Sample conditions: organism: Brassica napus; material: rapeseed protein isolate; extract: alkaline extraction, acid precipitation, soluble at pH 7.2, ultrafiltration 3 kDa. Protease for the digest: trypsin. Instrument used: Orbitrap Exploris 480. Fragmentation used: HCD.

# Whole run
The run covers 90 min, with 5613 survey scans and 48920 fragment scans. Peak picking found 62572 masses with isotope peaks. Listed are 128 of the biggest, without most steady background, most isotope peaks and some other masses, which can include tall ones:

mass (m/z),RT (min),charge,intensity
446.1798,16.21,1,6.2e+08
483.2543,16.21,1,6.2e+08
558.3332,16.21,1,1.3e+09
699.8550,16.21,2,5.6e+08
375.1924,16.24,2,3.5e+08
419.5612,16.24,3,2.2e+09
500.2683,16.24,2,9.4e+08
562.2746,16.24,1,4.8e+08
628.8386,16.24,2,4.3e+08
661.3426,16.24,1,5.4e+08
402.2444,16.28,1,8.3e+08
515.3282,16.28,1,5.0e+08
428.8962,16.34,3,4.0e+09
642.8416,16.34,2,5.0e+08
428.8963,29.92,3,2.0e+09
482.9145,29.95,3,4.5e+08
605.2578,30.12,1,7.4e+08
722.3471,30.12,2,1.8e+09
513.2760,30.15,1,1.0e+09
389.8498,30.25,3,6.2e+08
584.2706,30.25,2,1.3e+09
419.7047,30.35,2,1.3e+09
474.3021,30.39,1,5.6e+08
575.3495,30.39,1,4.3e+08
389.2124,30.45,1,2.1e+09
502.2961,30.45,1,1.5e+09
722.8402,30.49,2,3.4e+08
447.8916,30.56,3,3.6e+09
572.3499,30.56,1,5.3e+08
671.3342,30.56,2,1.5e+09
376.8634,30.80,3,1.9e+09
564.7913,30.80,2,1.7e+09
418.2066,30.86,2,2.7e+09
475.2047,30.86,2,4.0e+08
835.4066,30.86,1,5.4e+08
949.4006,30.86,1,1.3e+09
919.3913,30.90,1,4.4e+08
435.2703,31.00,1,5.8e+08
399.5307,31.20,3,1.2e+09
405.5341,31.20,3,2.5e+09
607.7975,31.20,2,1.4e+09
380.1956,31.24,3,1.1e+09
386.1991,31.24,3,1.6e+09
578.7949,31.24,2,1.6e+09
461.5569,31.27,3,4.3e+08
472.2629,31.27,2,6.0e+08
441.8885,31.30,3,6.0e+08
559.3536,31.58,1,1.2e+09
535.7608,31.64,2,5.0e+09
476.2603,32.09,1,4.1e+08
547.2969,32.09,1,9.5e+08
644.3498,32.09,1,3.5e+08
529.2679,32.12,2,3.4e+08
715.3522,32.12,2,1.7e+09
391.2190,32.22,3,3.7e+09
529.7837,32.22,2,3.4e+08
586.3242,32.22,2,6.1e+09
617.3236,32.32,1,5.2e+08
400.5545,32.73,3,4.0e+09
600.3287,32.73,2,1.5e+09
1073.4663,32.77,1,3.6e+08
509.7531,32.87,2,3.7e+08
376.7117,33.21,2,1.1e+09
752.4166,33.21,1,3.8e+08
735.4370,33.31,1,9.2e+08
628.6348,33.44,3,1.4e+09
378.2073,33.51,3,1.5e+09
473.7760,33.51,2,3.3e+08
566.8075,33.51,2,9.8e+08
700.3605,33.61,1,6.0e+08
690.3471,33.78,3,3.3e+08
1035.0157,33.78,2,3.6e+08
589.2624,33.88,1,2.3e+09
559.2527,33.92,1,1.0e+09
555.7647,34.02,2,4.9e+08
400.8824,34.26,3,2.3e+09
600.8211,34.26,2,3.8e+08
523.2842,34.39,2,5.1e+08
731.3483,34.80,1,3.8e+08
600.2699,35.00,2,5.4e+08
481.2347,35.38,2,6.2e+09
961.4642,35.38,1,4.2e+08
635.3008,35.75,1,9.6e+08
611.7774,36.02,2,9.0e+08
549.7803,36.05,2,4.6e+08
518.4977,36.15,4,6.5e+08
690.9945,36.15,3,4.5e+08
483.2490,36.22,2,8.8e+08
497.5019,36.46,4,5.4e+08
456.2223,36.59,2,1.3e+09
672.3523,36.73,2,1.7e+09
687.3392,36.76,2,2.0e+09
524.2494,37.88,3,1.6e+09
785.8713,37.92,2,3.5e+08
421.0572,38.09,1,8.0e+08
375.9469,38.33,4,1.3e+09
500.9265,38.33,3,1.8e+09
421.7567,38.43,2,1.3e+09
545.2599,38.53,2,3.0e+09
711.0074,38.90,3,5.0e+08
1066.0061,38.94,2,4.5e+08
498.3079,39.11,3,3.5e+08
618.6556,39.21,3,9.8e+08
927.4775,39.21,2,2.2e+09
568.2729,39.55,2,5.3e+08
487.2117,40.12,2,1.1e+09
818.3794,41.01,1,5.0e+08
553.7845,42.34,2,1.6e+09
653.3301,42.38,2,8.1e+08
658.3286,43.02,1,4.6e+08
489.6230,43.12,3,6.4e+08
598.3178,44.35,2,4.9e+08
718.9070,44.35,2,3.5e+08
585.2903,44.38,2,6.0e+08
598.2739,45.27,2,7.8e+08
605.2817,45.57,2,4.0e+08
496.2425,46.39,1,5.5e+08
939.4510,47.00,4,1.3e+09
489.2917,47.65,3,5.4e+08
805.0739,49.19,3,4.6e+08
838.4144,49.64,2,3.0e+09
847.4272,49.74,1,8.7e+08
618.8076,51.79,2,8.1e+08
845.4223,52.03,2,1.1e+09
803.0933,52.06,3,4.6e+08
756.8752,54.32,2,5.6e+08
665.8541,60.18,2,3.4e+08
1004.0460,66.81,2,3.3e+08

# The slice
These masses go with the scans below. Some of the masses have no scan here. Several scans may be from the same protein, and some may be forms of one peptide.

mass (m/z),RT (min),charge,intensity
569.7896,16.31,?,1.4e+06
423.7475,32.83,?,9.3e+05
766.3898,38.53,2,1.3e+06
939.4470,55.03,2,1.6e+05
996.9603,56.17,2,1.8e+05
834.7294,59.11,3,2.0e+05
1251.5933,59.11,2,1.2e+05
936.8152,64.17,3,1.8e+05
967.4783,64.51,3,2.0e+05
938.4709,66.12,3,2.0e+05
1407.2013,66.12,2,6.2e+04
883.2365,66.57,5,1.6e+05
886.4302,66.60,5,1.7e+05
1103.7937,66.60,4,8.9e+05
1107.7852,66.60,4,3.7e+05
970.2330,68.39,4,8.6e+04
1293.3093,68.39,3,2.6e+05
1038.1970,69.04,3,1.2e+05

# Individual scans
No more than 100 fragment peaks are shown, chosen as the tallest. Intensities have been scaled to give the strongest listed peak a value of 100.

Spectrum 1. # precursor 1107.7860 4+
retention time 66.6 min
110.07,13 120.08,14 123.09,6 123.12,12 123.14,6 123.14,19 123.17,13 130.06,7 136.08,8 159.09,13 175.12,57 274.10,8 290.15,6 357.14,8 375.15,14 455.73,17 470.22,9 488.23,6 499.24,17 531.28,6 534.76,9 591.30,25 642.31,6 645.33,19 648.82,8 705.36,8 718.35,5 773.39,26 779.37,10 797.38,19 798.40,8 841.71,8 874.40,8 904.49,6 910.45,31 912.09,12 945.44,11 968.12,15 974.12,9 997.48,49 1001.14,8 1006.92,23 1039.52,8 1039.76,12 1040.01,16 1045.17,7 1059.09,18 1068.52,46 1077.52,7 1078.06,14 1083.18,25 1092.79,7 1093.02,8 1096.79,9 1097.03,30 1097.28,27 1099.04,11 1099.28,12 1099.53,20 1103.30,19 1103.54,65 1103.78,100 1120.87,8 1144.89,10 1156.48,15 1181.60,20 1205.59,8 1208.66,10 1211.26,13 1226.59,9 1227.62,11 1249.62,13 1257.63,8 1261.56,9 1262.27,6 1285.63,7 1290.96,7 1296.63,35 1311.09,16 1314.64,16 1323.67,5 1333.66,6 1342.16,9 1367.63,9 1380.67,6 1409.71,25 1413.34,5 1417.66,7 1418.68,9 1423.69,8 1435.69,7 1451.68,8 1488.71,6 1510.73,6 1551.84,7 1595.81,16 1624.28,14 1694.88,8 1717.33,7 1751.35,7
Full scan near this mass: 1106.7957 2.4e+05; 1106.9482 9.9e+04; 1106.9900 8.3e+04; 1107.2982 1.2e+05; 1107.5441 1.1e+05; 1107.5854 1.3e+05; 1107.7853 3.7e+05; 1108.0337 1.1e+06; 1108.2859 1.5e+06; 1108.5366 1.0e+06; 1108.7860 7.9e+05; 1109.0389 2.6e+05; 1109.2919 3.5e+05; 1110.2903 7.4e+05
Assigned peaks: 175.12 y1 +R; 290.15 y2 +D; 531.28 y4 +QL; 645.33 y5 +N; 773.39 y6 +Q; 910.45 y7 +H; 455.73 y7 2+; 997.48 y8 +S; 499.24 y8 2+; 1068.52 y9 +A; 534.76 y9 2+; 1181.60 y10 +L; 591.30 y10 2+; 1296.63 y11 +D; 648.82 y11 2+; 1409.71 y12 +L; 705.36 y12 2+; 1595.81 y14 +SV; 1694.88 y15 +V; 904.49 y16 2+ +I; 1059.09 y19 2+ +PLV; 1208.66 y22 2+ +GNQ; 1342.16 y24 2+ +ND[Cation:Ca]; 1423.69 y25 2+ +Y; 1211.26 y32 3+; 1039.52 y37 4+; 274.10 b3 +TGD; 375.15 b4 +T; 488.23 b5 +I; 797.38 b8 +ATH; 1249.62 b13; 1435.69 b14 +W; 718.35 b14 2+; 1006.92 b18 2+; 1156.48 b21 2+ +GNQ; 1261.56 b23 2+ +PL; 1311.09 b24 2+ +V; 1367.63 b25 2+ +I; 1624.28 b30 2+; 1418.68 b39 3+; 1488.71 y26-NH3 2+; 357.14 b4-H2O; 470.22 b5-H2O; 642.31 b7-H2O; 779.37 b8-H2O; 1451.68 b27-H2O 2+; 1751.35 b33-NH3 2+; 1103.54 parent-NH3 4+; 110.07 immonium H; 120.08 immonium F; 136.08 immonium Y; 159.09 immonium W; 1039.76 y37 4+ isotope; 1040.01 y37 4+ 2nd isotope; 1103.78 parent-NH3 4+ isotope
Rank 1: TGDTIATHPGVAQWFYNDGNQPLVIVSVLDLASHQNQLDR and a calcium ion in place of two protons (+37.947 Da), position not fixed by the fragments
Reliability: probable, 90%
Protein: Cruciferin (CRUA, P11090) (or a close relative)

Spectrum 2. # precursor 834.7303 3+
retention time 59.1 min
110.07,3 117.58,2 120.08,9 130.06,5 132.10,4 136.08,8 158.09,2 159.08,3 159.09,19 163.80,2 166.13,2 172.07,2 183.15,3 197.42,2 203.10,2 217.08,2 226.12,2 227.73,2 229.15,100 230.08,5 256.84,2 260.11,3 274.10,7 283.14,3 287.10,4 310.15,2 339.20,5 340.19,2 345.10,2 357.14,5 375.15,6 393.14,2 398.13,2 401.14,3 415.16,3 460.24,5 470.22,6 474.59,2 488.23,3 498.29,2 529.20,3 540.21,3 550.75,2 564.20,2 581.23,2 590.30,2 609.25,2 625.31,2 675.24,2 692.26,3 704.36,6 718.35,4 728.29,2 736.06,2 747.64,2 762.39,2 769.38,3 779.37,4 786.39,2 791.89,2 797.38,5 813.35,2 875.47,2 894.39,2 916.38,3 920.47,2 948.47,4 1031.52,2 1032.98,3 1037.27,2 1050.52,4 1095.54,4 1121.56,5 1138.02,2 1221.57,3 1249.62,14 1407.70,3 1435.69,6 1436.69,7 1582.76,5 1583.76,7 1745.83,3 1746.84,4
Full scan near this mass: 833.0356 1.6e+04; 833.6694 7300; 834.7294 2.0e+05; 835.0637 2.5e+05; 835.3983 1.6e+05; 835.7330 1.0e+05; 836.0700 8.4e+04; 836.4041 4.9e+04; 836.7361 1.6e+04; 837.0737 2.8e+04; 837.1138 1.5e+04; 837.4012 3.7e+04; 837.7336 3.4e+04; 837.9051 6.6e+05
Relative to scan 1, the neutral mass is about 1925.95 Da lighter. The peaks in common include that scan's b3, b4, b5, b8, b13, b14 and b14 2+.
Assigned peaks: 132.10 y1 +L; 229.15 y2 +P; 159.08 b2 +TG; 274.10 b3 +D; 375.15 b4 +T; 488.23 b5 +I; 797.38 b8 +ATH; 1050.52 b11 +PGV; 1121.56 b12 +A; 1249.62 b13 +Q; 625.31 b13 2+; 1435.69 b14 +W; 718.35 b14 2+; 1582.76 b15 +F; 791.89 b15 2+; 1745.83 b16 +Y; 339.20 y3-H2O; 340.19 y3-NH3; 357.14 b4-H2O; 470.22 b5-H2O; 779.37 b8-H2O; 460.24 a5; 769.38 a8; 1407.70 a14; 172.07 GN internal; 217.08 DT internal; 226.12 QP internal; 230.08 ND internal; 287.10 NDG internal; 310.15 ATH internal; 393.14 YND internal; 401.14 NDGN internal; 415.16 DGNQ internal; 540.21 FYND internal; 110.07 immonium H; 120.08 immonium F; 136.08 immonium Y; 159.09 immonium W; 1436.69 b14 isotope; 1583.76 b15 isotope; 1746.84 b16 isotope
Rank 1: TGDTIATHPGVAQWFYNDGNQPL
Reliability: confident, 99%
Protein: Cruciferin (CRUA, P11090) (or a close relative)

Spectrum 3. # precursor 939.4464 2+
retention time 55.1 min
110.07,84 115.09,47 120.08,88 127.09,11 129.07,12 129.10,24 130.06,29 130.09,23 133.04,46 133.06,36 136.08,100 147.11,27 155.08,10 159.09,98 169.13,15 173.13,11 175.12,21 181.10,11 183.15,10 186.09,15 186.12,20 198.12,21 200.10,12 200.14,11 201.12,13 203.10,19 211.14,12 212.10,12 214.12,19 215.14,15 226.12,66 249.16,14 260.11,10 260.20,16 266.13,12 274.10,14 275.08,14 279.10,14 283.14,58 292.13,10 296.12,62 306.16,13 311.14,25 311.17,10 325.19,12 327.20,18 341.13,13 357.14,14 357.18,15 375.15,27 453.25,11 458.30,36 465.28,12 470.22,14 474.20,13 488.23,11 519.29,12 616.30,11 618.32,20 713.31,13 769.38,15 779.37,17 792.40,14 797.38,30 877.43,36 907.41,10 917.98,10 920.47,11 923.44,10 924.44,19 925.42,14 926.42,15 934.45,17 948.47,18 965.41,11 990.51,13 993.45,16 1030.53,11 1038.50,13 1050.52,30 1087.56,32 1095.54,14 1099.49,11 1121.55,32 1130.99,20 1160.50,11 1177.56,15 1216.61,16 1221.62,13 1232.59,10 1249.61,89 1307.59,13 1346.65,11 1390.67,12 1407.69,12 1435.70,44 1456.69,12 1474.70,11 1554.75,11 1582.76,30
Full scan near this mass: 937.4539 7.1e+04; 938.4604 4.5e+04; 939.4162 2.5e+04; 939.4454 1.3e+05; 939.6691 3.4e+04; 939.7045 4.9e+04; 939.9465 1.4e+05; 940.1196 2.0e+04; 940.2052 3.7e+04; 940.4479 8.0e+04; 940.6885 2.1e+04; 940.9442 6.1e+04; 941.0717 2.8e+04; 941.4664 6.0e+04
Relative to scan 2, the neutral mass is about 624.29 Da lighter. Recurring here: scan 2's b4, b5, b8, b11, b12, b13, b14 and b15.
Assigned peaks: 133.06 y1 +N; 296.12 y2 +Y; 274.10 b3 +TGD; 375.15 b4 +T; 488.23 b5 +I; 797.38 b8 +ATH; 1050.52 b11 +PGV; 1121.55 b12 +A; 1249.61 b13 +Q; 1435.70 b14 +W; 1582.76 b15 +F; 279.10 y2-NH3; 357.14 b4-H2O; 470.22 b5-H2O; 779.37 b8-H2O; 1232.59 b13-NH3; 616.30 b13-H2O 2+; 769.38 a8; 1221.62 a13; 325.19 PGVA internal; 453.25 PGVAQ internal; 110.07 immonium H; 120.08 immonium F; 136.08 immonium Y; 159.09 immonium W
Rank 1: TGDTIATHPGVAQWFYN
Reliability: confident, 99%
Protein: Cruciferin (CRUA, P11090) (or a close relative)

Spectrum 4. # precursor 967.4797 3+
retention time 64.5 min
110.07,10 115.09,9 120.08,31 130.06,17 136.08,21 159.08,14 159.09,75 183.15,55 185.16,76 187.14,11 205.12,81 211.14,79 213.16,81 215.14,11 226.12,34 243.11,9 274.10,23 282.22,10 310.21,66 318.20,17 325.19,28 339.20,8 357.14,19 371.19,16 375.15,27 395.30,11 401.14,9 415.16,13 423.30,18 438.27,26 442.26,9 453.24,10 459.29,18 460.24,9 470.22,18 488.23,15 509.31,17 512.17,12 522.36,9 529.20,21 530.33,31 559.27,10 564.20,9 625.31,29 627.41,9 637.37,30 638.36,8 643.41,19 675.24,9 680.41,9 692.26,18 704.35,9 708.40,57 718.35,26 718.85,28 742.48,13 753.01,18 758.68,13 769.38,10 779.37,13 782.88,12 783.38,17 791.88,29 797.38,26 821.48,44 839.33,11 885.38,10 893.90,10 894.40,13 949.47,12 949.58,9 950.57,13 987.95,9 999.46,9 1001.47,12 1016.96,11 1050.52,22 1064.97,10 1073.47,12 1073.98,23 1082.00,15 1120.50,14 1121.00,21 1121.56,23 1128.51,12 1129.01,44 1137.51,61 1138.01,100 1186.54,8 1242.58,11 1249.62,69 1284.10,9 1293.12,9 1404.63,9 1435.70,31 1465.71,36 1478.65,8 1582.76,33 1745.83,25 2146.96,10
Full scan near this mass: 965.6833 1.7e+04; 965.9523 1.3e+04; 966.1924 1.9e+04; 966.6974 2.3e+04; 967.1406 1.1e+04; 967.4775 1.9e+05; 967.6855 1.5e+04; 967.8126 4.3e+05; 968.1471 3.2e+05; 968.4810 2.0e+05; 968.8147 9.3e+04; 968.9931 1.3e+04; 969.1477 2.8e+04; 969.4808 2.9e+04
Relative to scan 2, the neutral mass is about 398.25 Da heavier. Shared peaks include scan 2's b12, b13, b13 2+, b14, b14 2+, b15, b15 2+ and b16. Moved by the same mass: scan 2's y2 to 627.41 (y6 here).
Assigned peaks: 205.12 y2 +VS; 318.20 y3 +I; 627.41 y6 +PLV; 159.08 b2 +TG; 274.10 b3 +D; 375.15 b4 +T; 488.23 b5 +I; 559.27 b6 +A; 797.38 b8 +TH; 1050.52 b11 +PGV; 1121.56 b12 +A; 1249.62 b13 +Q; 625.31 b13 2+; 1435.70 b14 +W; 718.35 b14 2+; 1582.76 b15 +F; 791.88 b15 2+; 1745.83 b16 +Y; 987.95 b18 2+ +ND; 1137.51 b21 2+ +GNQ; 1242.58 b23 2+ +PL; 357.14 b4-H2O; 470.22 b5-H2O; 779.37 b8-H2O; 782.88 b15-H2O 2+; 783.38 b15-NH3 2+; 1064.97 b20-NH3 2+; 1128.51 b21-H2O 2+; 1129.01 b21-NH3 2+; 460.24 a5; 769.38 a8; 183.15 PL-CO internal; 185.16 LV-CO internal; 187.14 TI-CO internal; 211.14 PL internal; 213.16 LV internal; 215.14 TI internal; 226.12 QP internal; 243.11 NQ internal; 310.21 PLV internal; 325.19 PGVA internal; 339.20 QPL internal; 401.14 NDGN internal; 415.16 DGNQ internal; 423.30 PLVI internal; 438.27 QPLV internal; 453.24 NQPL internal; 522.36 PLVIV internal; 110.07 immonium H; 120.08 immonium F; 136.08 immonium Y; 159.09 immonium W; 718.85 b14 2+ isotope; 1138.01 b21 2+ isotope
Rank 1: TGDTIATHPGVAQWFYNDGNQPLVIVS
Reliability: confident, 99%
Protein: Cruciferin (CRUA, P11090) (or a close relative)

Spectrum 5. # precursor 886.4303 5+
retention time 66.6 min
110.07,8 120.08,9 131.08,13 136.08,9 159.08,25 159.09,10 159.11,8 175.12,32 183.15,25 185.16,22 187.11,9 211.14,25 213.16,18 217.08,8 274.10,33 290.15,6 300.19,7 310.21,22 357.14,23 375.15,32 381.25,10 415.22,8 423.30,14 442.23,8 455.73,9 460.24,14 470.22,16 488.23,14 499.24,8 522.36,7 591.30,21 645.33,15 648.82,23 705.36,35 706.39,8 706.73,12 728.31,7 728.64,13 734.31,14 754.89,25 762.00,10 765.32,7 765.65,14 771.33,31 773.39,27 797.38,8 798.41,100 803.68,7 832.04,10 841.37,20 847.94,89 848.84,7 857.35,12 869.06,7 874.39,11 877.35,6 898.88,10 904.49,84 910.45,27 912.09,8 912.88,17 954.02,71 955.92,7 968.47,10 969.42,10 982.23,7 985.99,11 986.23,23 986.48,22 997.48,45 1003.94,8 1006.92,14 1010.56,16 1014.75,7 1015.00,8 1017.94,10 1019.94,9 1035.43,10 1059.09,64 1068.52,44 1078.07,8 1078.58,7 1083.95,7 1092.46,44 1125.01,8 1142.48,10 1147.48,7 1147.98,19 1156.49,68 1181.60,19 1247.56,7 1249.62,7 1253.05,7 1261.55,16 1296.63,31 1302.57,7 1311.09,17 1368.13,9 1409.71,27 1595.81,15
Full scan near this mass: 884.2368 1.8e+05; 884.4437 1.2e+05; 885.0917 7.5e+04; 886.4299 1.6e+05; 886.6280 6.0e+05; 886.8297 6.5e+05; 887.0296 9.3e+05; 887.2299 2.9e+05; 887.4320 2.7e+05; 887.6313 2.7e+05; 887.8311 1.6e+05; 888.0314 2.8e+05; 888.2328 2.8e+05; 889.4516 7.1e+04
Same neutral mass as scan 1, in a different charge state and at about the same time. Shared peaks include that scan's y10 2+, y11, y11 2+, y12, y12 2+, y14, y16 2+ and y19 2+.
Assigned peaks: 175.12 y1 +R; 290.15 y2 +D; 645.33 y5 +NQL; 773.39 y6 +Q; 910.45 y7 +H; 455.73 y7 2+; 997.48 y8 +S; 499.24 y8 2+; 1068.52 y9 +A; 1181.60 y10 +L; 591.30 y10 2+; 1296.63 y11 +D; 648.82 y11 2+; 1409.71 y12 +L; 705.36 y12 2+; 754.89 y13 2+ +V; 1595.81 y14 +S; 798.41 y14 2+; 847.94 y15 2+ +V; 904.49 y16 2+ +I; 954.02 y17 2+ +V; 1010.56 y18 2+ +L; 1059.09 y19 2+ +P; 706.39 y19 3+; 159.08 b2 +TG; 274.10 b3 +D; 375.15 b4 +T; 488.23 b5 +I; 797.38 b8 +ATH; 1249.62 b13; 1006.92 b18 2+; 1035.43 b19 2+ +G; 1092.46 b20 2+ +N; 1156.49 b21 2+ +Q; 1261.55 b23 2+ +PL; 1311.09 b24 2+ +V; 357.14 b4-H2O; 470.22 b5-H2O; 1083.95 b20-NH3 2+; 1147.48 b21-H2O 2+; 1147.98 b21-NH3 2+; 1253.05 b23-NH3 2+; 1302.57 b24-NH3 2+; 131.08 a2; 460.24 a5; 159.11 VS-CO internal; 183.15 PL-CO internal; 185.16 LV-CO internal; 187.11 VS internal; 211.14 PL internal; 213.16 LV internal; 217.08 DT internal; 300.19 IVS internal; 310.21 PLV internal; 415.22 SVLD internal; 423.30 PLVI internal; 522.36 PLVIV internal; 110.07 immonium H; 120.08 immonium F; 136.08 immonium Y; 159.09 immonium W; 706.73 y19 3+ isotope
Rank 1: TGDTIATHPGVAQWFYNDGNQPLVIVSVLDLASHQNQLDR, carrying a calcium ion in place of two protons (+37.947 Da) at an undetermined site
Reliability: probable, 90%
Protein: Cruciferin (CRUA, P11090) (or a close relative)

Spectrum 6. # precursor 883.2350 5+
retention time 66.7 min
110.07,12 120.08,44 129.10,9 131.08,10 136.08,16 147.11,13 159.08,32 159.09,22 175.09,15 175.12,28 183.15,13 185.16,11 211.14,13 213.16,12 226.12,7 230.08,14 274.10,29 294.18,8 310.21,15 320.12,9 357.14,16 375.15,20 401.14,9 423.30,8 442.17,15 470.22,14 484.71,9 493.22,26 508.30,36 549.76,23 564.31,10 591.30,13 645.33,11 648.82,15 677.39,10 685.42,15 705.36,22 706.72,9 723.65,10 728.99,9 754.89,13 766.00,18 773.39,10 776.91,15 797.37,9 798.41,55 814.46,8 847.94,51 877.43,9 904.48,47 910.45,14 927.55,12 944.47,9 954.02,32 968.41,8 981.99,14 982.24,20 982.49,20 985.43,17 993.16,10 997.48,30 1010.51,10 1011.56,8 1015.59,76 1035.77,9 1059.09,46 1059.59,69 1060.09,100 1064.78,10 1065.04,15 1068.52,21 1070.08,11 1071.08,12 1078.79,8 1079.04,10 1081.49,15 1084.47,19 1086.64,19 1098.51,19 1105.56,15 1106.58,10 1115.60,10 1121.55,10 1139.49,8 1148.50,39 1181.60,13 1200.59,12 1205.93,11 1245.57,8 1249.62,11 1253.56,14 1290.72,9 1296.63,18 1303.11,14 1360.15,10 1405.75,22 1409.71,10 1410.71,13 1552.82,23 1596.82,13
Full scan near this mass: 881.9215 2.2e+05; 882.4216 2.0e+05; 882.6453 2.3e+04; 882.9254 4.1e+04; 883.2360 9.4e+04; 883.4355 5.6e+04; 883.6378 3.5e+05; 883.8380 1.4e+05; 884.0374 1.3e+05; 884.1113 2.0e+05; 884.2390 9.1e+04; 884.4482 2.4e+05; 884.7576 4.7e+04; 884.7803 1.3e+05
Relative to scan 1, the neutral mass is about 15.98 Da lighter. Recurring here: scan 1's y10, y10 2+, y11, y11 2+, y12, y12 2+, y16 2+ and y19 2+. Shifted by that mass, divided by the ion's charge: that scan's b21 2+ to 1148.50, b23 2+ to 1253.56, b24 2+ to 1303.11, y32 3+ to 1205.93.
Assigned peaks: 175.12 y1 +R; 645.33 y5; 773.39 y6 +Q; 910.45 y7 +H; 997.48 y8 +S; 1068.52 y9 +A; 1181.60 y10 +L; 591.30 y10 2+; 1296.63 y11 +D; 648.82 y11 2+; 1409.71 y12 +L; 705.36 y12 2+; 754.89 y13 2+ +V; 798.41 y14 2+ +S; 847.94 y15 2+ +V; 904.48 y16 2+ +I; 954.02 y17 2+ +V; 1059.09 y19 2+ +PL; 993.16 y26 3+; 1205.93 y32 3+; 159.08 b2 +TG; 274.10 b3 +D; 375.15 b4 +T; 797.37 b8; 1121.55 b12; 1249.62 b13 +Q; 1084.47 b20 2+; 1148.50 b21 2+ +Q; 1253.56 b23 2+ +PL; 1303.11 b24 2+ +V; 357.14 b4-H2O; 470.22 b5-H2O; 1139.49 b21-H2O 2+; 131.08 a2; 183.15 PL-CO internal; 185.16 LV-CO internal; 211.14 PL internal; 213.16 LV internal; 226.12 QP internal; 310.21 PLV internal; 423.30 PLVI internal; 110.07 immonium H; 120.08 immonium F; 136.08 immonium Y; 159.09 immonium W; 1059.59 y19 2+ isotope; 1060.09 y19 2+ 2nd isotope; 1410.71 y12 isotope
Rank 1: TGDTIATHPGVAQWFYNDGNQPLVIVSVLDLASHQNQLDR with a sodium ion in place of a proton (+21.982 Da); the site is not settled
Reliability: probable, 90%
Protein: Cruciferin (CRUA, P11090) (or a close relative)

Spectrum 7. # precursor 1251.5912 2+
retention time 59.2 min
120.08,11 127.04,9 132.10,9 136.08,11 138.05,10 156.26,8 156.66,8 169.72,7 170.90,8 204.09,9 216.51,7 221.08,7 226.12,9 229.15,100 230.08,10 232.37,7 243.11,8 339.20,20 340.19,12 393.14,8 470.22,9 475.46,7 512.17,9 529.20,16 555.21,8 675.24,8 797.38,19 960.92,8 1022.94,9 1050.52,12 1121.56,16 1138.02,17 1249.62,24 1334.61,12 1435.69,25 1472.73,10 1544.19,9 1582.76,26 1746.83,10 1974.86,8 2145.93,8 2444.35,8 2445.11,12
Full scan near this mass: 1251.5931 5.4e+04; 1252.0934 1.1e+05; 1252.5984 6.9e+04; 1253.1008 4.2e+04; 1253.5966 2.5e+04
Same neutral mass as scan 2, at another charge and at about the same time. Recurring here: scan 2's b8, b11, b12, b13, b14, b15, y1 and y2.
Assigned peaks: 132.10 y1 +L; 229.15 y2 +P; 797.38 b8; 1050.52 b11 +PGV; 1121.56 b12 +A; 1249.62 b13 +Q; 1435.69 b14 +W; 1582.76 b15 +F; 2145.93 b20; 339.20 y3-H2O; 340.19 y3-NH3; 470.22 b5-H2O; 226.12 QP internal; 230.08 ND internal; 243.11 NQ internal; 393.14 YND internal; 120.08 immonium F; 136.08 immonium Y
Rank 1: TGDTIATHPGVAQWFYNDGNQPL
Reliability: probable, 90%
Protein: Cruciferin (CRUA, P11090) (or a close relative)

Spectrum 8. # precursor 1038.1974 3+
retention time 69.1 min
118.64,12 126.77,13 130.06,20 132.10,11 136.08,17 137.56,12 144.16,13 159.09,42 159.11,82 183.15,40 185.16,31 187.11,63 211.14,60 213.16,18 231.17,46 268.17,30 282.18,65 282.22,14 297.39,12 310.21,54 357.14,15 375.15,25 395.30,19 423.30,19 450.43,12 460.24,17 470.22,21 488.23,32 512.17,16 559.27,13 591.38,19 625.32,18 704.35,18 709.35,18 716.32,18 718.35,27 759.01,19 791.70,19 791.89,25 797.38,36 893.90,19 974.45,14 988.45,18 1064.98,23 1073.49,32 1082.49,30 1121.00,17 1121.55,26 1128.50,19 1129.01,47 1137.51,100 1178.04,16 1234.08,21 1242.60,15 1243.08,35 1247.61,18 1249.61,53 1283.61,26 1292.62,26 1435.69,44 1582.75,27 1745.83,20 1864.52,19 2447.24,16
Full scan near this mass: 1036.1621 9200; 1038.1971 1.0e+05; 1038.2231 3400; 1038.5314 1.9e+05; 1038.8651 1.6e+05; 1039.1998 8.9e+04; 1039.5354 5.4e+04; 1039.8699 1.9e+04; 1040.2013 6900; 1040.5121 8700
Against scan 4, the neutral mass is about 212.15 Da heavier. Shared peaks include scan 4's b13 2+, b14, b14 2+, b15, b15 2+, b16, b21 2+ and b23 2+.
Assigned peaks: 132.10 y1 +L; 231.17 y2 +V; 375.15 b4; 488.23 b5 +I; 559.27 b6 +A; 797.38 b8 +TH; 1121.55 b12; 1249.61 b13 +Q; 625.32 b13 2+; 1435.69 b14 +W; 718.35 b14 2+; 1582.75 b15 +F; 791.89 b15 2+; 1745.83 b16 +Y; 1073.49 b20 2+; 1137.51 b21 2+ +Q; 1242.60 b23 2+ +PL; 213.16 y2-H2O; 357.14 b4-H2O; 470.22 b5-H2O; 709.35 b14-H2O 2+; 1064.98 b20-NH3 2+; 1128.50 b21-H2O 2+; 1129.01 b21-NH3 2+; 1234.08 b23-NH3 2+; 1283.61 b24-NH3 2+; 159.11 VS-CO internal; 183.15 PL-CO internal; 187.11 VS internal; 211.14 PL internal; 310.21 PLV internal; 423.30 PLVI internal; 136.08 immonium Y; 159.09 immonium W
Rank 1: TGDTIATHPGVAQWFYNDGNQPLVIVSVL
Reliability: confident, 99%
Protein: Cruciferin (CRUA, P11090) (or a close relative)

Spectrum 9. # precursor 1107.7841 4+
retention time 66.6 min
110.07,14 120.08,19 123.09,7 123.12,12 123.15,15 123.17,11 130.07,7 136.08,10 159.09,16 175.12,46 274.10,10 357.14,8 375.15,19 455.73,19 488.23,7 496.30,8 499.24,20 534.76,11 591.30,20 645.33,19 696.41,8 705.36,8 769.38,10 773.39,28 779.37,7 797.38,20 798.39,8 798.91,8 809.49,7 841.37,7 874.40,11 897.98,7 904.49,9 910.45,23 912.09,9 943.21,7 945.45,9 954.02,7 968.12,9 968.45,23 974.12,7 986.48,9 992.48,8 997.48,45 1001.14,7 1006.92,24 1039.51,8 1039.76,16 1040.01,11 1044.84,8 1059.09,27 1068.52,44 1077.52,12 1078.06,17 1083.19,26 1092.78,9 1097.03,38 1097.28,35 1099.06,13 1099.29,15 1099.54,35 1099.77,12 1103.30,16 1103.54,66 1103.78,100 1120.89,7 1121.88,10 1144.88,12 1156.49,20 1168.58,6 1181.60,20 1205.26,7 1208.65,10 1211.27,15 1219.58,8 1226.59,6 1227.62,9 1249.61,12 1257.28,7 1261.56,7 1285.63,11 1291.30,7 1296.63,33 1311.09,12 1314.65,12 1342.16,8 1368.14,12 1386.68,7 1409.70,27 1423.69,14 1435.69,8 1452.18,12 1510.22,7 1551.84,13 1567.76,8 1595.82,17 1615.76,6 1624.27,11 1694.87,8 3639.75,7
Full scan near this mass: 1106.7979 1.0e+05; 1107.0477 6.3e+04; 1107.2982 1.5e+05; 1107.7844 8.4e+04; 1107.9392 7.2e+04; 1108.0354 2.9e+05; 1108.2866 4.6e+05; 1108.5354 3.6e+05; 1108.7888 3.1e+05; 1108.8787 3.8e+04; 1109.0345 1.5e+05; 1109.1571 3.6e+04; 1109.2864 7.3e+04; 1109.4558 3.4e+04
The same precursor as scan 1 and at about the same time. The peaks in common include that scan's y15, y16 2+, y19 2+, y22 2+, y24 2+, y25 2+, y32 3+ and y37 4+.
Assigned peaks: 175.12 y1 +R; 645.33 y5; 773.39 y6 +Q; 910.45 y7 +H; 455.73 y7 2+; 997.48 y8 +S; 499.24 y8 2+; 1068.52 y9 +A; 534.76 y9 2+; 1181.60 y10 +L; 591.30 y10 2+; 1296.63 y11 +D; 1409.70 y12 +L; 705.36 y12 2+; 1595.82 y14 +SV; 1694.87 y15 +V; 904.49 y16 2+ +I; 954.02 y17 2+ +V; 1059.09 y19 2+ +PL; 1208.65 y22 2+ +GNQ; 1342.16 y24 2+ +ND[Cation:Ca]; 1423.69 y25 2+ +Y; 1211.27 y32 3+; 1039.51 y37 4+; 274.10 b3 +TGD; 375.15 b4 +T; 488.23 b5 +I; 797.38 b8 +ATH; 1249.61 b13; 1435.69 b14 +W; 1006.92 b18 2+; 1156.49 b21 2+ +GNQ; 1261.56 b23 2+ +PL; 1311.09 b24 2+ +V; 1510.22 b28 2+; 1624.27 b30 2+ +LD; 357.14 b4-H2O; 779.37 b8-H2O; 1615.76 b30-NH3 2+; 769.38 a8; 1103.54 parent-NH3 4+; 110.07 immonium H; 120.08 immonium F; 136.08 immonium Y; 159.09 immonium W; 1039.76 y37 4+ isotope; 1040.01 y37 4+ 2nd isotope; 1103.78 parent-NH3 4+ isotope
Rank 1: TGDTIATHPGVAQWFYNDGNQPLVIVSVLDLASHQNQLDR and a calcium ion in place of two protons (+37.947 Da), position not fixed by the fragments
Reliability: probable, 90%
Protein: Cruciferin (CRUA, P11090) (or a close relative)

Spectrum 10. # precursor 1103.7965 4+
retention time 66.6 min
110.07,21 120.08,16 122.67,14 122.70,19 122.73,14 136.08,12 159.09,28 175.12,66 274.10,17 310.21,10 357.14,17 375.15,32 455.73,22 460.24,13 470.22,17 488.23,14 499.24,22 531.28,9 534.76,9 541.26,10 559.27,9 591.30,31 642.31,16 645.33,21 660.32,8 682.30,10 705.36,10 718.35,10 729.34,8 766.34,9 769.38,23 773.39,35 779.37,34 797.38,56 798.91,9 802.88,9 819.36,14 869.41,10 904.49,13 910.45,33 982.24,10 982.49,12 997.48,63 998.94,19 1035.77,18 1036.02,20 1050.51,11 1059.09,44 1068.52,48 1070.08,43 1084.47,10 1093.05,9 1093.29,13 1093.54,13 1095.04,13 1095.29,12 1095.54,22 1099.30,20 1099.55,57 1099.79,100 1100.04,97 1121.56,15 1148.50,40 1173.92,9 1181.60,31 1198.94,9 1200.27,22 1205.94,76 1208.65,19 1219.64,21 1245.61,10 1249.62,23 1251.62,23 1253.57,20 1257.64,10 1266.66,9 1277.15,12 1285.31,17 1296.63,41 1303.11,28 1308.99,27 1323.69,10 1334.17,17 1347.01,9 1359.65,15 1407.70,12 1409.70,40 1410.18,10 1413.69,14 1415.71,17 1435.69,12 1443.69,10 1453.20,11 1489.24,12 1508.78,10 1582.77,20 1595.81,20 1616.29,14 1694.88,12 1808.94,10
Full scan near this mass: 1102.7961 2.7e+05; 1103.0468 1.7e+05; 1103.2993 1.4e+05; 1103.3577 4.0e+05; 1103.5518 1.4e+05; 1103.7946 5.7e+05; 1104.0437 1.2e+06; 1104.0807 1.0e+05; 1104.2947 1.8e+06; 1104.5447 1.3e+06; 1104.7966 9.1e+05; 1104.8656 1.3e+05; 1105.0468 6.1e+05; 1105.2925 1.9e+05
Same neutral mass as scan 6, in a different charge state and at about the same time. Recurring here: scan 6's y10, y10 2+, y11, y12, y12 2+, y16 2+, y19 2+ and y32 3+.
Assigned peaks: 175.12 y1 +R; 531.28 y4 +QLD; 645.33 y5 +N; 773.39 y6 +Q; 910.45 y7 +H; 455.73 y7 2+; 997.48 y8 +S; 499.24 y8 2+; 1068.52 y9 +A; 534.76 y9 2+; 1181.60 y10 +L; 591.30 y10 2+; 1296.63 y11 +D; 1409.70 y12 +L; 705.36 y12 2+; 1508.78 y13 +V; 1595.81 y14 +S; 1694.88 y15 +V; 904.49 y16 2+ +I; 1059.09 y19 2+ +PLV; 1208.65 y22 2+ +GNQ; 1277.15 y23 2+ +D[Cation:Na]; 1334.17 y24 2+ +N; 1415.71 y25 2+ +Y; 1489.24 y26 2+ +F; 1205.94 y32 3+; 1251.62 y33 3+ +H; 1285.31 y34 3+ +T; 1308.99 y35 3+ +A; 274.10 b3 +TGD; 375.15 b4 +T; 488.23 b5 +I; 559.27 b6 +A; 660.32 b7 +T; 797.38 b8 +H; 1121.56 b12; 1249.62 b13 +Q; 1435.69 b14 +W; 718.35 b14 2+; 1582.77 b15 +F; 998.94 b18 2+ +YND[Cation:Na]; 1084.47 b20 2+ +GN; 1148.50 b21 2+ +Q; 1253.57 b23 2+ +PL; 1303.11 b24 2+ +V; 1359.65 b25 2+ +I; 1616.29 b30 2+; 357.14 b4-H2O; 470.22 b5-H2O; 541.26 b6-H2O; 642.31 b7-H2O; 779.37 b8-H2O; 1443.69 b27-H2O 2+; 460.24 a5; 769.38 a8; 1407.70 a14; 1099.55 parent-NH3 4+; 310.21 PLV internal; 110.07 immonium H; 120.08 immonium F; 136.08 immonium Y; 159.09 immonium W; 1099.79 parent-NH3 4+ isotope; 1100.04 parent-NH3 4+ 2nd isotope
Rank 1: TGDTIATHPGVAQWFYNDGNQPLVIVSVLDLASHQNQLDR and a sodium ion in place of a proton (+21.982 Da), position not fixed by the fragments
Reliability: probable, 90%
Protein: Cruciferin (CRUA, P11090) (or a close relative)

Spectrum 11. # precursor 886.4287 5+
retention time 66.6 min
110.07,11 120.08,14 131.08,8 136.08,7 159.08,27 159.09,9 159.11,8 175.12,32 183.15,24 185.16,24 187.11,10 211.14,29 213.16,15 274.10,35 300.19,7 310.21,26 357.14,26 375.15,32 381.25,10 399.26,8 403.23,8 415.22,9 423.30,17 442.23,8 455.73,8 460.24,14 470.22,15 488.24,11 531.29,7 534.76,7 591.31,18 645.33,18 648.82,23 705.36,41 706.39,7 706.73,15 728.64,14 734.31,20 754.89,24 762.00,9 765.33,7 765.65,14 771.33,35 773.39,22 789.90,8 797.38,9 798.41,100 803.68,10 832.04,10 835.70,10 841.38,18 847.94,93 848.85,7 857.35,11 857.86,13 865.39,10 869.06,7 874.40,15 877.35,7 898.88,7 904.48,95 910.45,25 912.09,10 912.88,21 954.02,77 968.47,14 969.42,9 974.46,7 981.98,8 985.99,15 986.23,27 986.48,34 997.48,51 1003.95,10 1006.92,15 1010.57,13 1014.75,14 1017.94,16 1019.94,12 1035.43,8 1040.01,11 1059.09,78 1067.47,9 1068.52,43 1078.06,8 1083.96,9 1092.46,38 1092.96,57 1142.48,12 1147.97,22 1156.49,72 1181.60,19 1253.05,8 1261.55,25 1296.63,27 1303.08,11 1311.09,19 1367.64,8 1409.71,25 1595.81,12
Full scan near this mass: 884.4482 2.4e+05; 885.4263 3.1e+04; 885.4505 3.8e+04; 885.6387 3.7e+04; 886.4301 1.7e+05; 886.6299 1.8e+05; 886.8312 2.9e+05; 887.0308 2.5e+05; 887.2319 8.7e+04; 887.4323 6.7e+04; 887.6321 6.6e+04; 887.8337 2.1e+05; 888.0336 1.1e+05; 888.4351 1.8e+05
The same neutral mass as scan 9, in a different charge state and at about the same time. Shared peaks include scan 9's y10 2+, y11, y12, y12 2+, y14, y16 2+, y17 2+ and y19 2+.
Assigned peaks: 175.12 y1 +R; 403.23 y3 +LD; 531.29 y4 +Q; 645.33 y5 +N; 773.39 y6 +Q; 910.45 y7 +H; 455.73 y7 2+; 997.48 y8 +S; 1068.52 y9 +A; 534.76 y9 2+; 1181.60 y10 +L; 591.31 y10 2+; 1296.63 y11 +D; 648.82 y11 2+; 1409.71 y12 +L; 705.36 y12 2+; 754.89 y13 2+ +V; 1595.81 y14 +S; 798.41 y14 2+; 847.94 y15 2+ +V; 904.48 y16 2+ +I; 954.02 y17 2+ +V; 1010.57 y18 2+ +L; 1059.09 y19 2+ +P; 159.08 b2 +TG; 274.10 b3 +D; 375.15 b4 +T; 488.24 b5 +I; 797.38 b8 +ATH; 1006.92 b18 2+; 1035.43 b19 2+ +G; 1092.46 b20 2+ +N; 1156.49 b21 2+ +Q; 1261.55 b23 2+ +PL; 1311.09 b24 2+ +V; 1367.64 b25 2+ +I; 789.90 y14-NH3 2+; 357.14 b4-H2O; 470.22 b5-H2O; 1147.97 b21-NH3 2+; 1253.05 b23-NH3 2+; 131.08 a2; 460.24 a5; 159.11 VS-CO internal; 183.15 PL-CO internal; 185.16 LV-CO internal; 187.11 VS internal; 211.14 PL internal; 213.16 LV internal; 300.19 IVS internal; 310.21 PLV internal; 399.26 VIVS internal; 415.22 SVLD internal; 423.30 PLVI internal; 110.07 immonium H; 120.08 immonium F; 136.08 immonium Y; 159.09 immonium W; 1092.96 b20 2+ isotope
Rank 1: TGDTIATHPGVAQWFYNDGNQPLVIVSVLDLASHQNQLDR plus a calcium ion in place of two protons (+37.947 Da), site not determined
Reliability: probable, 90%
Protein: Cruciferin (CRUA, P11090) (or a close relative)

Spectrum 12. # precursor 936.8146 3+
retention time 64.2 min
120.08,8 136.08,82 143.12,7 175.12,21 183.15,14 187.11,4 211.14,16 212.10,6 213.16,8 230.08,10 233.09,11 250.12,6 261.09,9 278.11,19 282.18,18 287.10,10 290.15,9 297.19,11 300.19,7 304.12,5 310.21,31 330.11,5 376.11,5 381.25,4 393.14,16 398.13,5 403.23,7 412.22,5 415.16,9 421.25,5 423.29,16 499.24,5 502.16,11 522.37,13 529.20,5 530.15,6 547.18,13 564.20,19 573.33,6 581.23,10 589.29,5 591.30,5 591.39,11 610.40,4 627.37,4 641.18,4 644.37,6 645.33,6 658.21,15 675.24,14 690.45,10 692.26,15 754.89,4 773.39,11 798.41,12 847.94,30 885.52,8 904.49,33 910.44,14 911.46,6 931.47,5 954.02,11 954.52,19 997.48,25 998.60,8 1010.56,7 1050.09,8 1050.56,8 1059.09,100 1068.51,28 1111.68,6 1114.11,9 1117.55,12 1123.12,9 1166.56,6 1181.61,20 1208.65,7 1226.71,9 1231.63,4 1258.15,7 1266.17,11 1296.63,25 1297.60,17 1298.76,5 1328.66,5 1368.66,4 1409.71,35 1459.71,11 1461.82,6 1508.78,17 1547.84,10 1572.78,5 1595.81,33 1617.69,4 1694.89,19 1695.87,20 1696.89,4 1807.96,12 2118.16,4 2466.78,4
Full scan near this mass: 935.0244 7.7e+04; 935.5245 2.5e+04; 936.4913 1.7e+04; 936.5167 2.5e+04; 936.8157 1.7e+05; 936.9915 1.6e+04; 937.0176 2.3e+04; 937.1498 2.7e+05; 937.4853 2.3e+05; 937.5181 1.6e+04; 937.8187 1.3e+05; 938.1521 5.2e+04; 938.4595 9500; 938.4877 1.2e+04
Compared with scan 6, this peptide measures about 1603.72 Da lighter. The peaks in common include that scan's y11, y12, y13 2+, y14 2+, y15 2+, y16 2+, y17 2+ and y19 2+.
Assigned peaks: 175.12 y1 +R; 290.15 y2 +D; 403.23 y3 +L; 645.33 y5 +NQ; 773.39 y6 +Q; 910.44 y7 +H; 997.48 y8 +S; 499.24 y8 2+; 1068.51 y9 +A; 1181.61 y10 +L; 591.30 y10 2+; 1296.63 y11 +D; 1409.71 y12 +L; 1508.78 y13 +V; 754.89 y13 2+; 1595.81 y14 +S; 798.41 y14 2+; 1694.89 y15 +V; 847.94 y15 2+; 1807.96 y16 +I; 904.49 y16 2+; 954.02 y17 2+ +V; 1010.56 y18 2+ +L; 1059.09 y19 2+ +P; 1123.12 y20 2+ +Q; 1208.65 y22 2+ +GN; 1266.17 y23 2+ +D; 278.11 b2 +YN; 393.14 b3 +D; 564.20 b5 +GN; 692.26 b6 +Q; 1050.09 y19-H2O 2+; 1050.56 y19-NH3 2+; 1114.11 y20-H2O 2+; 261.09 b2-NH3; 376.11 b3-NH3; 547.18 b5-NH3; 675.24 b6-NH3; 250.12 a2; 183.15 PL-CO internal; 187.11 VS internal; 211.14 PL internal; 213.16 LV internal; 230.08 ND internal; 282.18 IVS-H2O internal; 287.10 NDG internal; 300.19 IVS internal; 310.21 PLV internal; 415.16 DGNQ internal; 423.29 PLVI internal; 522.37 PLVIV internal; 136.08 immonium Y; 954.52 y17 2+ isotope
Rank 1: YNDGNQPLVIVSVLDLASHQNQLDR
Reliability: confident, 99%
Protein: Cruciferin (CRUA, P11090) (or a close relative)

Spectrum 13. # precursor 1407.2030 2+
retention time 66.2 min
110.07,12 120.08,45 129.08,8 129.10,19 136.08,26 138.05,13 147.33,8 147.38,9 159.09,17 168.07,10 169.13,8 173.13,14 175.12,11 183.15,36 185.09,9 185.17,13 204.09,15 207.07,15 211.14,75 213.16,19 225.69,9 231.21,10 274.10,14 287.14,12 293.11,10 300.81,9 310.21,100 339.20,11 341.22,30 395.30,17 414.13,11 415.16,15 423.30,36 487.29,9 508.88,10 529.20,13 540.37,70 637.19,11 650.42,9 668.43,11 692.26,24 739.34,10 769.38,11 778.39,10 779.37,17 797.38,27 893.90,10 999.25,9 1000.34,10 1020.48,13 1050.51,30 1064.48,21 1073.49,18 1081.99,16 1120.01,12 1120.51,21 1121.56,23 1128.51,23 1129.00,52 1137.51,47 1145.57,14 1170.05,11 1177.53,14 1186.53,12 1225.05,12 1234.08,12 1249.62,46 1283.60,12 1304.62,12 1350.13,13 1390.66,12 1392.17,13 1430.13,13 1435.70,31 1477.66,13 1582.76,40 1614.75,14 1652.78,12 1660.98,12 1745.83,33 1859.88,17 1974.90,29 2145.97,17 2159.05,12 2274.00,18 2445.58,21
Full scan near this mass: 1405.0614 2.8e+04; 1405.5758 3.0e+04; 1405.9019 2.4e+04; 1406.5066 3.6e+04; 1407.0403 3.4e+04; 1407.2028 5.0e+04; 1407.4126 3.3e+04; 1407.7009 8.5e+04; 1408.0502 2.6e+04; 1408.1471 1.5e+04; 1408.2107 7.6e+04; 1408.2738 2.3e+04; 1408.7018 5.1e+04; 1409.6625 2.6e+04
Relative to scan 4, the neutral mass is about 87.03 Da lighter. The peaks in common include scan 4's b8, b11, b12, b13, b14, b15, b16 and b21 2+. Moved by the same mass: scan 4's y6 to 540.37 (y5 here).
Assigned peaks: 540.37 y5; 668.43 y6 +Q; 274.10 b3 +TGD; 797.38 b8; 1050.51 b11 +PGV; 1121.56 b12 +A; 1249.62 b13 +Q; 1435.70 b14 +W; 1582.76 b15 +F; 1745.83 b16 +Y; 1859.88 b17 +N; 1974.90 b18 +D; 2145.97 b20 +GN; 1073.49 b20 2+; 2274.00 b21 +Q; 1137.51 b21 2+; 213.16 y2-H2O; 779.37 b8-H2O; 1064.48 b20-H2O 2+; 1128.51 b21-H2O 2+; 1129.00 b21-NH3 2+; 1177.53 b22-NH3 2+; 1234.08 b23-NH3 2+; 1283.60 b24-NH3 2+; 769.38 a8; 183.15 PL-CO internal; 211.14 PL internal; 310.21 PLV internal; 339.20 QPL internal; 415.16 DGNQ internal; 423.30 PLVI internal; 110.07 immonium H; 120.08 immonium F; 136.08 immonium Y; 159.09 immonium W
Rank 1: TGDTIATHPGVAQWFYNDGNQPLVIV
Reliability: probable, 90%
Protein: Cruciferin (CRUA, P11090) (or a close relative)

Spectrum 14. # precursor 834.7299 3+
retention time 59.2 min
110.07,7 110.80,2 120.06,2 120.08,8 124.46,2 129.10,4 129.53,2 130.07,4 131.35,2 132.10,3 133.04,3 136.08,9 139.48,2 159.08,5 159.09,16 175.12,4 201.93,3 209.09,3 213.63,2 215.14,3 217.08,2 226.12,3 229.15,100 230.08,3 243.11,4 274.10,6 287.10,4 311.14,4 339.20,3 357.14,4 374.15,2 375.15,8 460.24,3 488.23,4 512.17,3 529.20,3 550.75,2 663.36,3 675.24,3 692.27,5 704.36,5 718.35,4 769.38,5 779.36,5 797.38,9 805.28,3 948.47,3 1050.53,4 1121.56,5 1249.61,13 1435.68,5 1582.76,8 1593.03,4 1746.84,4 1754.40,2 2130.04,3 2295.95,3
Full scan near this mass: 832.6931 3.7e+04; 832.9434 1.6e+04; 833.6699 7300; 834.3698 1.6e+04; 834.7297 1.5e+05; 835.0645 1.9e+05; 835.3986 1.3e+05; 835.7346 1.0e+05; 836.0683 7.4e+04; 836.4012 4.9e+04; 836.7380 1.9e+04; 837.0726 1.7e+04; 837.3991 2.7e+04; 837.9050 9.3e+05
The same neutral mass as scan 7, in a different charge state and at about the same time. Shared peaks include that scan's b8, b11, b12, b13, b14, b15, y1 and y2.
Assigned peaks: 132.10 y1 +L; 229.15 y2 +P; 159.08 b2 +TG; 274.10 b3 +D; 375.15 b4 +T; 488.23 b5 +I; 797.38 b8 +ATH; 1050.53 b11 +PGV; 1121.56 b12 +A; 1249.61 b13 +Q; 1435.68 b14 +W; 718.35 b14 2+; 1582.76 b15 +F; 339.20 y3-H2O; 357.14 b4-H2O; 779.36 b8-H2O; 460.24 a5; 769.38 a8; 215.14 TI internal; 217.08 DT internal; 226.12 QP internal; 230.08 ND internal; 243.11 NQ internal; 287.10 NDG internal; 311.14 FY internal; 110.07 immonium H; 120.08 immonium F; 136.08 immonium Y; 159.09 immonium W
Rank 1: TGDTIATHPGVAQWFYNDGNQPL
Reliability: confident, 99%
Protein: Cruciferin (CRUA, P11090) (or a close relative)

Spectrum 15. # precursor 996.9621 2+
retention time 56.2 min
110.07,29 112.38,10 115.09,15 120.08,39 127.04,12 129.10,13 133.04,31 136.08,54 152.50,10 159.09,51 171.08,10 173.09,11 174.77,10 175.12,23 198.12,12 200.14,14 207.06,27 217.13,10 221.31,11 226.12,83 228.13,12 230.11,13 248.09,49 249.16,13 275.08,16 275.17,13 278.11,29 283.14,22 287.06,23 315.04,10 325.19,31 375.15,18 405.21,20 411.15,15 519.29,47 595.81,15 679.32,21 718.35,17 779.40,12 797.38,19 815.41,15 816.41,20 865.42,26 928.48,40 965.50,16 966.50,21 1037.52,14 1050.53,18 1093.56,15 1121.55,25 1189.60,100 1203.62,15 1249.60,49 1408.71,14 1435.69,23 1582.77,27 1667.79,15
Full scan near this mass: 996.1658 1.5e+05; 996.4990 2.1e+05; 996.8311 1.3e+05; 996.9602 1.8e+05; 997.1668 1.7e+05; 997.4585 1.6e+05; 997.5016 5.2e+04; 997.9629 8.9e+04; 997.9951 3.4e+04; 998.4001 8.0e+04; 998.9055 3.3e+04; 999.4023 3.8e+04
Compared with scan 3, this peptide measures about 115.03 Da heavier. Recurring here: that scan's b4, b8, b11, b12, b13, b14 and b15. Moved by the same mass: scan 3's y1 to 248.09 (y2 here), y2 to 411.15 (y3 here).
Assigned peaks: 248.09 y2 +ND; 411.15 y3 +Y; 375.15 b4; 797.38 b8; 1050.53 b11 +PGV; 1121.55 b12 +A; 1249.60 b13 +Q; 1435.69 b14 +W; 718.35 b14 2+; 1582.77 b15 +F; 228.13 GVA internal; 325.19 PGVA internal; 110.07 immonium H; 120.08 immonium F; 136.08 immonium Y; 159.09 immonium W
Rank 1: TGDTIATHPGVAQWFYND
Reliability: probable, 85%
Protein: Cruciferin (CRUA, P11090) (or a close relative)

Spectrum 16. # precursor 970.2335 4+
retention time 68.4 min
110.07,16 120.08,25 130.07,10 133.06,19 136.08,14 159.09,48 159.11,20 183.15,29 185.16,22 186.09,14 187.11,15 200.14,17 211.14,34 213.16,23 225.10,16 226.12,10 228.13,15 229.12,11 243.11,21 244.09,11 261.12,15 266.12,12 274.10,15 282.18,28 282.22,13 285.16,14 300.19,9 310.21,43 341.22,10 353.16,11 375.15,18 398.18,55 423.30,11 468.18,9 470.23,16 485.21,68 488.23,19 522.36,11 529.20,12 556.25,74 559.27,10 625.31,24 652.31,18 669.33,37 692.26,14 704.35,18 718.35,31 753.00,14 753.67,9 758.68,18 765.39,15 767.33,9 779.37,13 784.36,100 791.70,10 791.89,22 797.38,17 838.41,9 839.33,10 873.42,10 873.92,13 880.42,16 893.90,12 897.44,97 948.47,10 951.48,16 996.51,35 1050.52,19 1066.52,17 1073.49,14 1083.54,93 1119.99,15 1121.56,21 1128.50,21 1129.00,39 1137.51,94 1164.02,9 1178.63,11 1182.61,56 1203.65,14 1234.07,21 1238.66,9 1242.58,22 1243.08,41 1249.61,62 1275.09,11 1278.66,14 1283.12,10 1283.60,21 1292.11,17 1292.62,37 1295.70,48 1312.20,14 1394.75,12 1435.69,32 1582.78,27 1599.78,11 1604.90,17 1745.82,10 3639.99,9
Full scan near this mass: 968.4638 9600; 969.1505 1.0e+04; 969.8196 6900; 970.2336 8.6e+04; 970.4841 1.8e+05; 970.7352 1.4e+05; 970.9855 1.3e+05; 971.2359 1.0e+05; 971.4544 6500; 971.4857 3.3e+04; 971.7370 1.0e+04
Against scan 8, this peptide measures about 765.33 Da heavier. Shared peaks include that scan's b14, b14 2+, b15, b15 2+, b16, b20 2+, b21 2+ and b23 2+. Shifted by that mass: that scan's y1 to 897.44 (y8 here), y2 to 996.51 (y9 here).
Assigned peaks: 133.06 y1 +N; 261.12 y2 +Q; 398.18 y3 +H; 485.21 y4 +S; 243.11 y4 2+; 556.25 y5 +A; 669.33 y6 +L; 784.36 y7 +D; 897.44 y8 +L; 996.51 y9 +V; 1083.54 y10 +S; 1182.61 y11 +V; 1295.70 y12 +I; 1394.75 y13 +V; 1604.90 y15 +PL; 274.10 b3 +TGD; 375.15 b4 +T; 488.23 b5 +I; 559.27 b6 +A; 797.38 b8 +TH; 1050.52 b11 +PGV; 1121.56 b12 +A; 1249.61 b13 +Q; 625.31 b13 2+; 1435.69 b14 +W; 718.35 b14 2+; 1582.78 b15 +F; 791.89 b15 2+; 1745.82 b16 +Y; 873.42 b16 2+; 1073.49 b20 2+; 1137.51 b21 2+ +Q; 1242.58 b23 2+ +PL; 1292.11 b24 2+ +V; 244.09 y2-NH3; 468.18 y4-NH3; 652.31 y6-NH3; 767.33 y7-NH3; 880.42 y8-NH3; 1066.52 y10-NH3; 1278.66 y12-NH3; 470.23 b5-H2O; 779.37 b8-H2O; 1128.50 b21-H2O 2+; 1129.00 b21-NH3 2+; 1234.07 b23-NH3 2+; 1283.12 b24-H2O 2+; 1283.60 b24-NH3 2+; 159.11 VS-CO internal; 183.15 PL-CO internal; 185.16 LV-CO internal; 187.11 VS internal; 211.14 PL internal; 213.16 LV internal; 225.10 SH internal; 226.12 QP internal; 228.13 GVA internal; 229.12 LD internal; 266.12 HQ internal; 282.18 IVS-H2O internal; 300.19 IVS internal; 310.21 PLV internal; 353.16 SHQ internal; 423.30 PLVI internal; 522.36 PLVIV internal; 110.07 immonium H; 120.08 immonium F; 136.08 immonium Y; 159.09 immonium W; 873.92 b16 2+ isotope; 1243.08 b23 2+ isotope; 1292.62 b24 2+ isotope
Rank 1: TGDTIATHPGVAQWFYNDGNQPLVIVSVLDLASHQN
Reliability: confident, 99%
Protein: Cruciferin (CRUA, P11090) (or a close relative)

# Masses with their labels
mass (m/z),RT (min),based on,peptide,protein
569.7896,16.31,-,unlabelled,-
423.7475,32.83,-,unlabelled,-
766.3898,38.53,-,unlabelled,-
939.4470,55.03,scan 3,TGDTIATHPGVAQWFYN,CRUA (or a close relative)
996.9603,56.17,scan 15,TGDTIATHPGVAQWFYND,CRUA (or a close relative)
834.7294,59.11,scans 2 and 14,TGDTIATHPGVAQWFYNDGNQPL,CRUA (or a close relative)
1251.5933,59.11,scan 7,TGDTIATHPGVAQWFYNDGNQPL,CRUA (or a close relative)
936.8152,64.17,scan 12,YNDGNQPLVIVSVLDLASHQNQLDR,CRUA (or a close relative)
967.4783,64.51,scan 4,TGDTIATHPGVAQWFYNDGNQPLVIVS,CRUA (or a close relative)
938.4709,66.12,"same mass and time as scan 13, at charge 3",TGDTIATHPGVAQWFYNDGNQPLVIV,CRUA (or a close relative)
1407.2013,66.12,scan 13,TGDTIATHPGVAQWFYNDGNQPLVIV,CRUA (or a close relative)
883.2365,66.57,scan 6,TGDTIATHPGVAQWFYNDGNQPLVIVSVLDLASHQNQLDR + a sodium ion in place of a proton (+21.982 Da) (site open),CRUA (or a close relative)
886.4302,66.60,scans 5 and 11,"TGDTIATHPGVAQWFYNDGNQPLVIVSVLDLASHQNQLDR and a calcium ion in place of two protons (+37.947 Da), position not fixed by the fragments",CRUA (or a close relative)
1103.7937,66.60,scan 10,TGDTIATHPGVAQWFYNDGNQPLVIVSVLDLASHQNQLDR + a sodium ion in place of a proton (+21.982 Da) (site open),CRUA (or a close relative)
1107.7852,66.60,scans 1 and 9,TGDTIATHPGVAQWFYNDGNQPLVIVSVLDLASHQNQLDR with a calcium ion in place of two protons (+37.947 Da) (unlocalised),CRUA (or a close relative)
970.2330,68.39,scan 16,TGDTIATHPGVAQWFYNDGNQPLVIVSVLDLASHQN,CRUA (or a close relative)
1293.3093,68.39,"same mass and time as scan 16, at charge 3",TGDTIATHPGVAQWFYNDGNQPLVIVSVLDLASHQN,CRUA (or a close relative)
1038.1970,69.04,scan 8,TGDTIATHPGVAQWFYNDGNQPLVIVSVL,CRUA (or a close relative)

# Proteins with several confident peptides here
- Scans 1, 2, 3, 4, 5, 6, 7, 8, 9, 10, 11, 12, 13, 14, 15 and 16: 9 peptides of Cruciferin (CRUA, P11090). These scans cover residues 173-212 of its 488 residues. Each could also come from a close relative.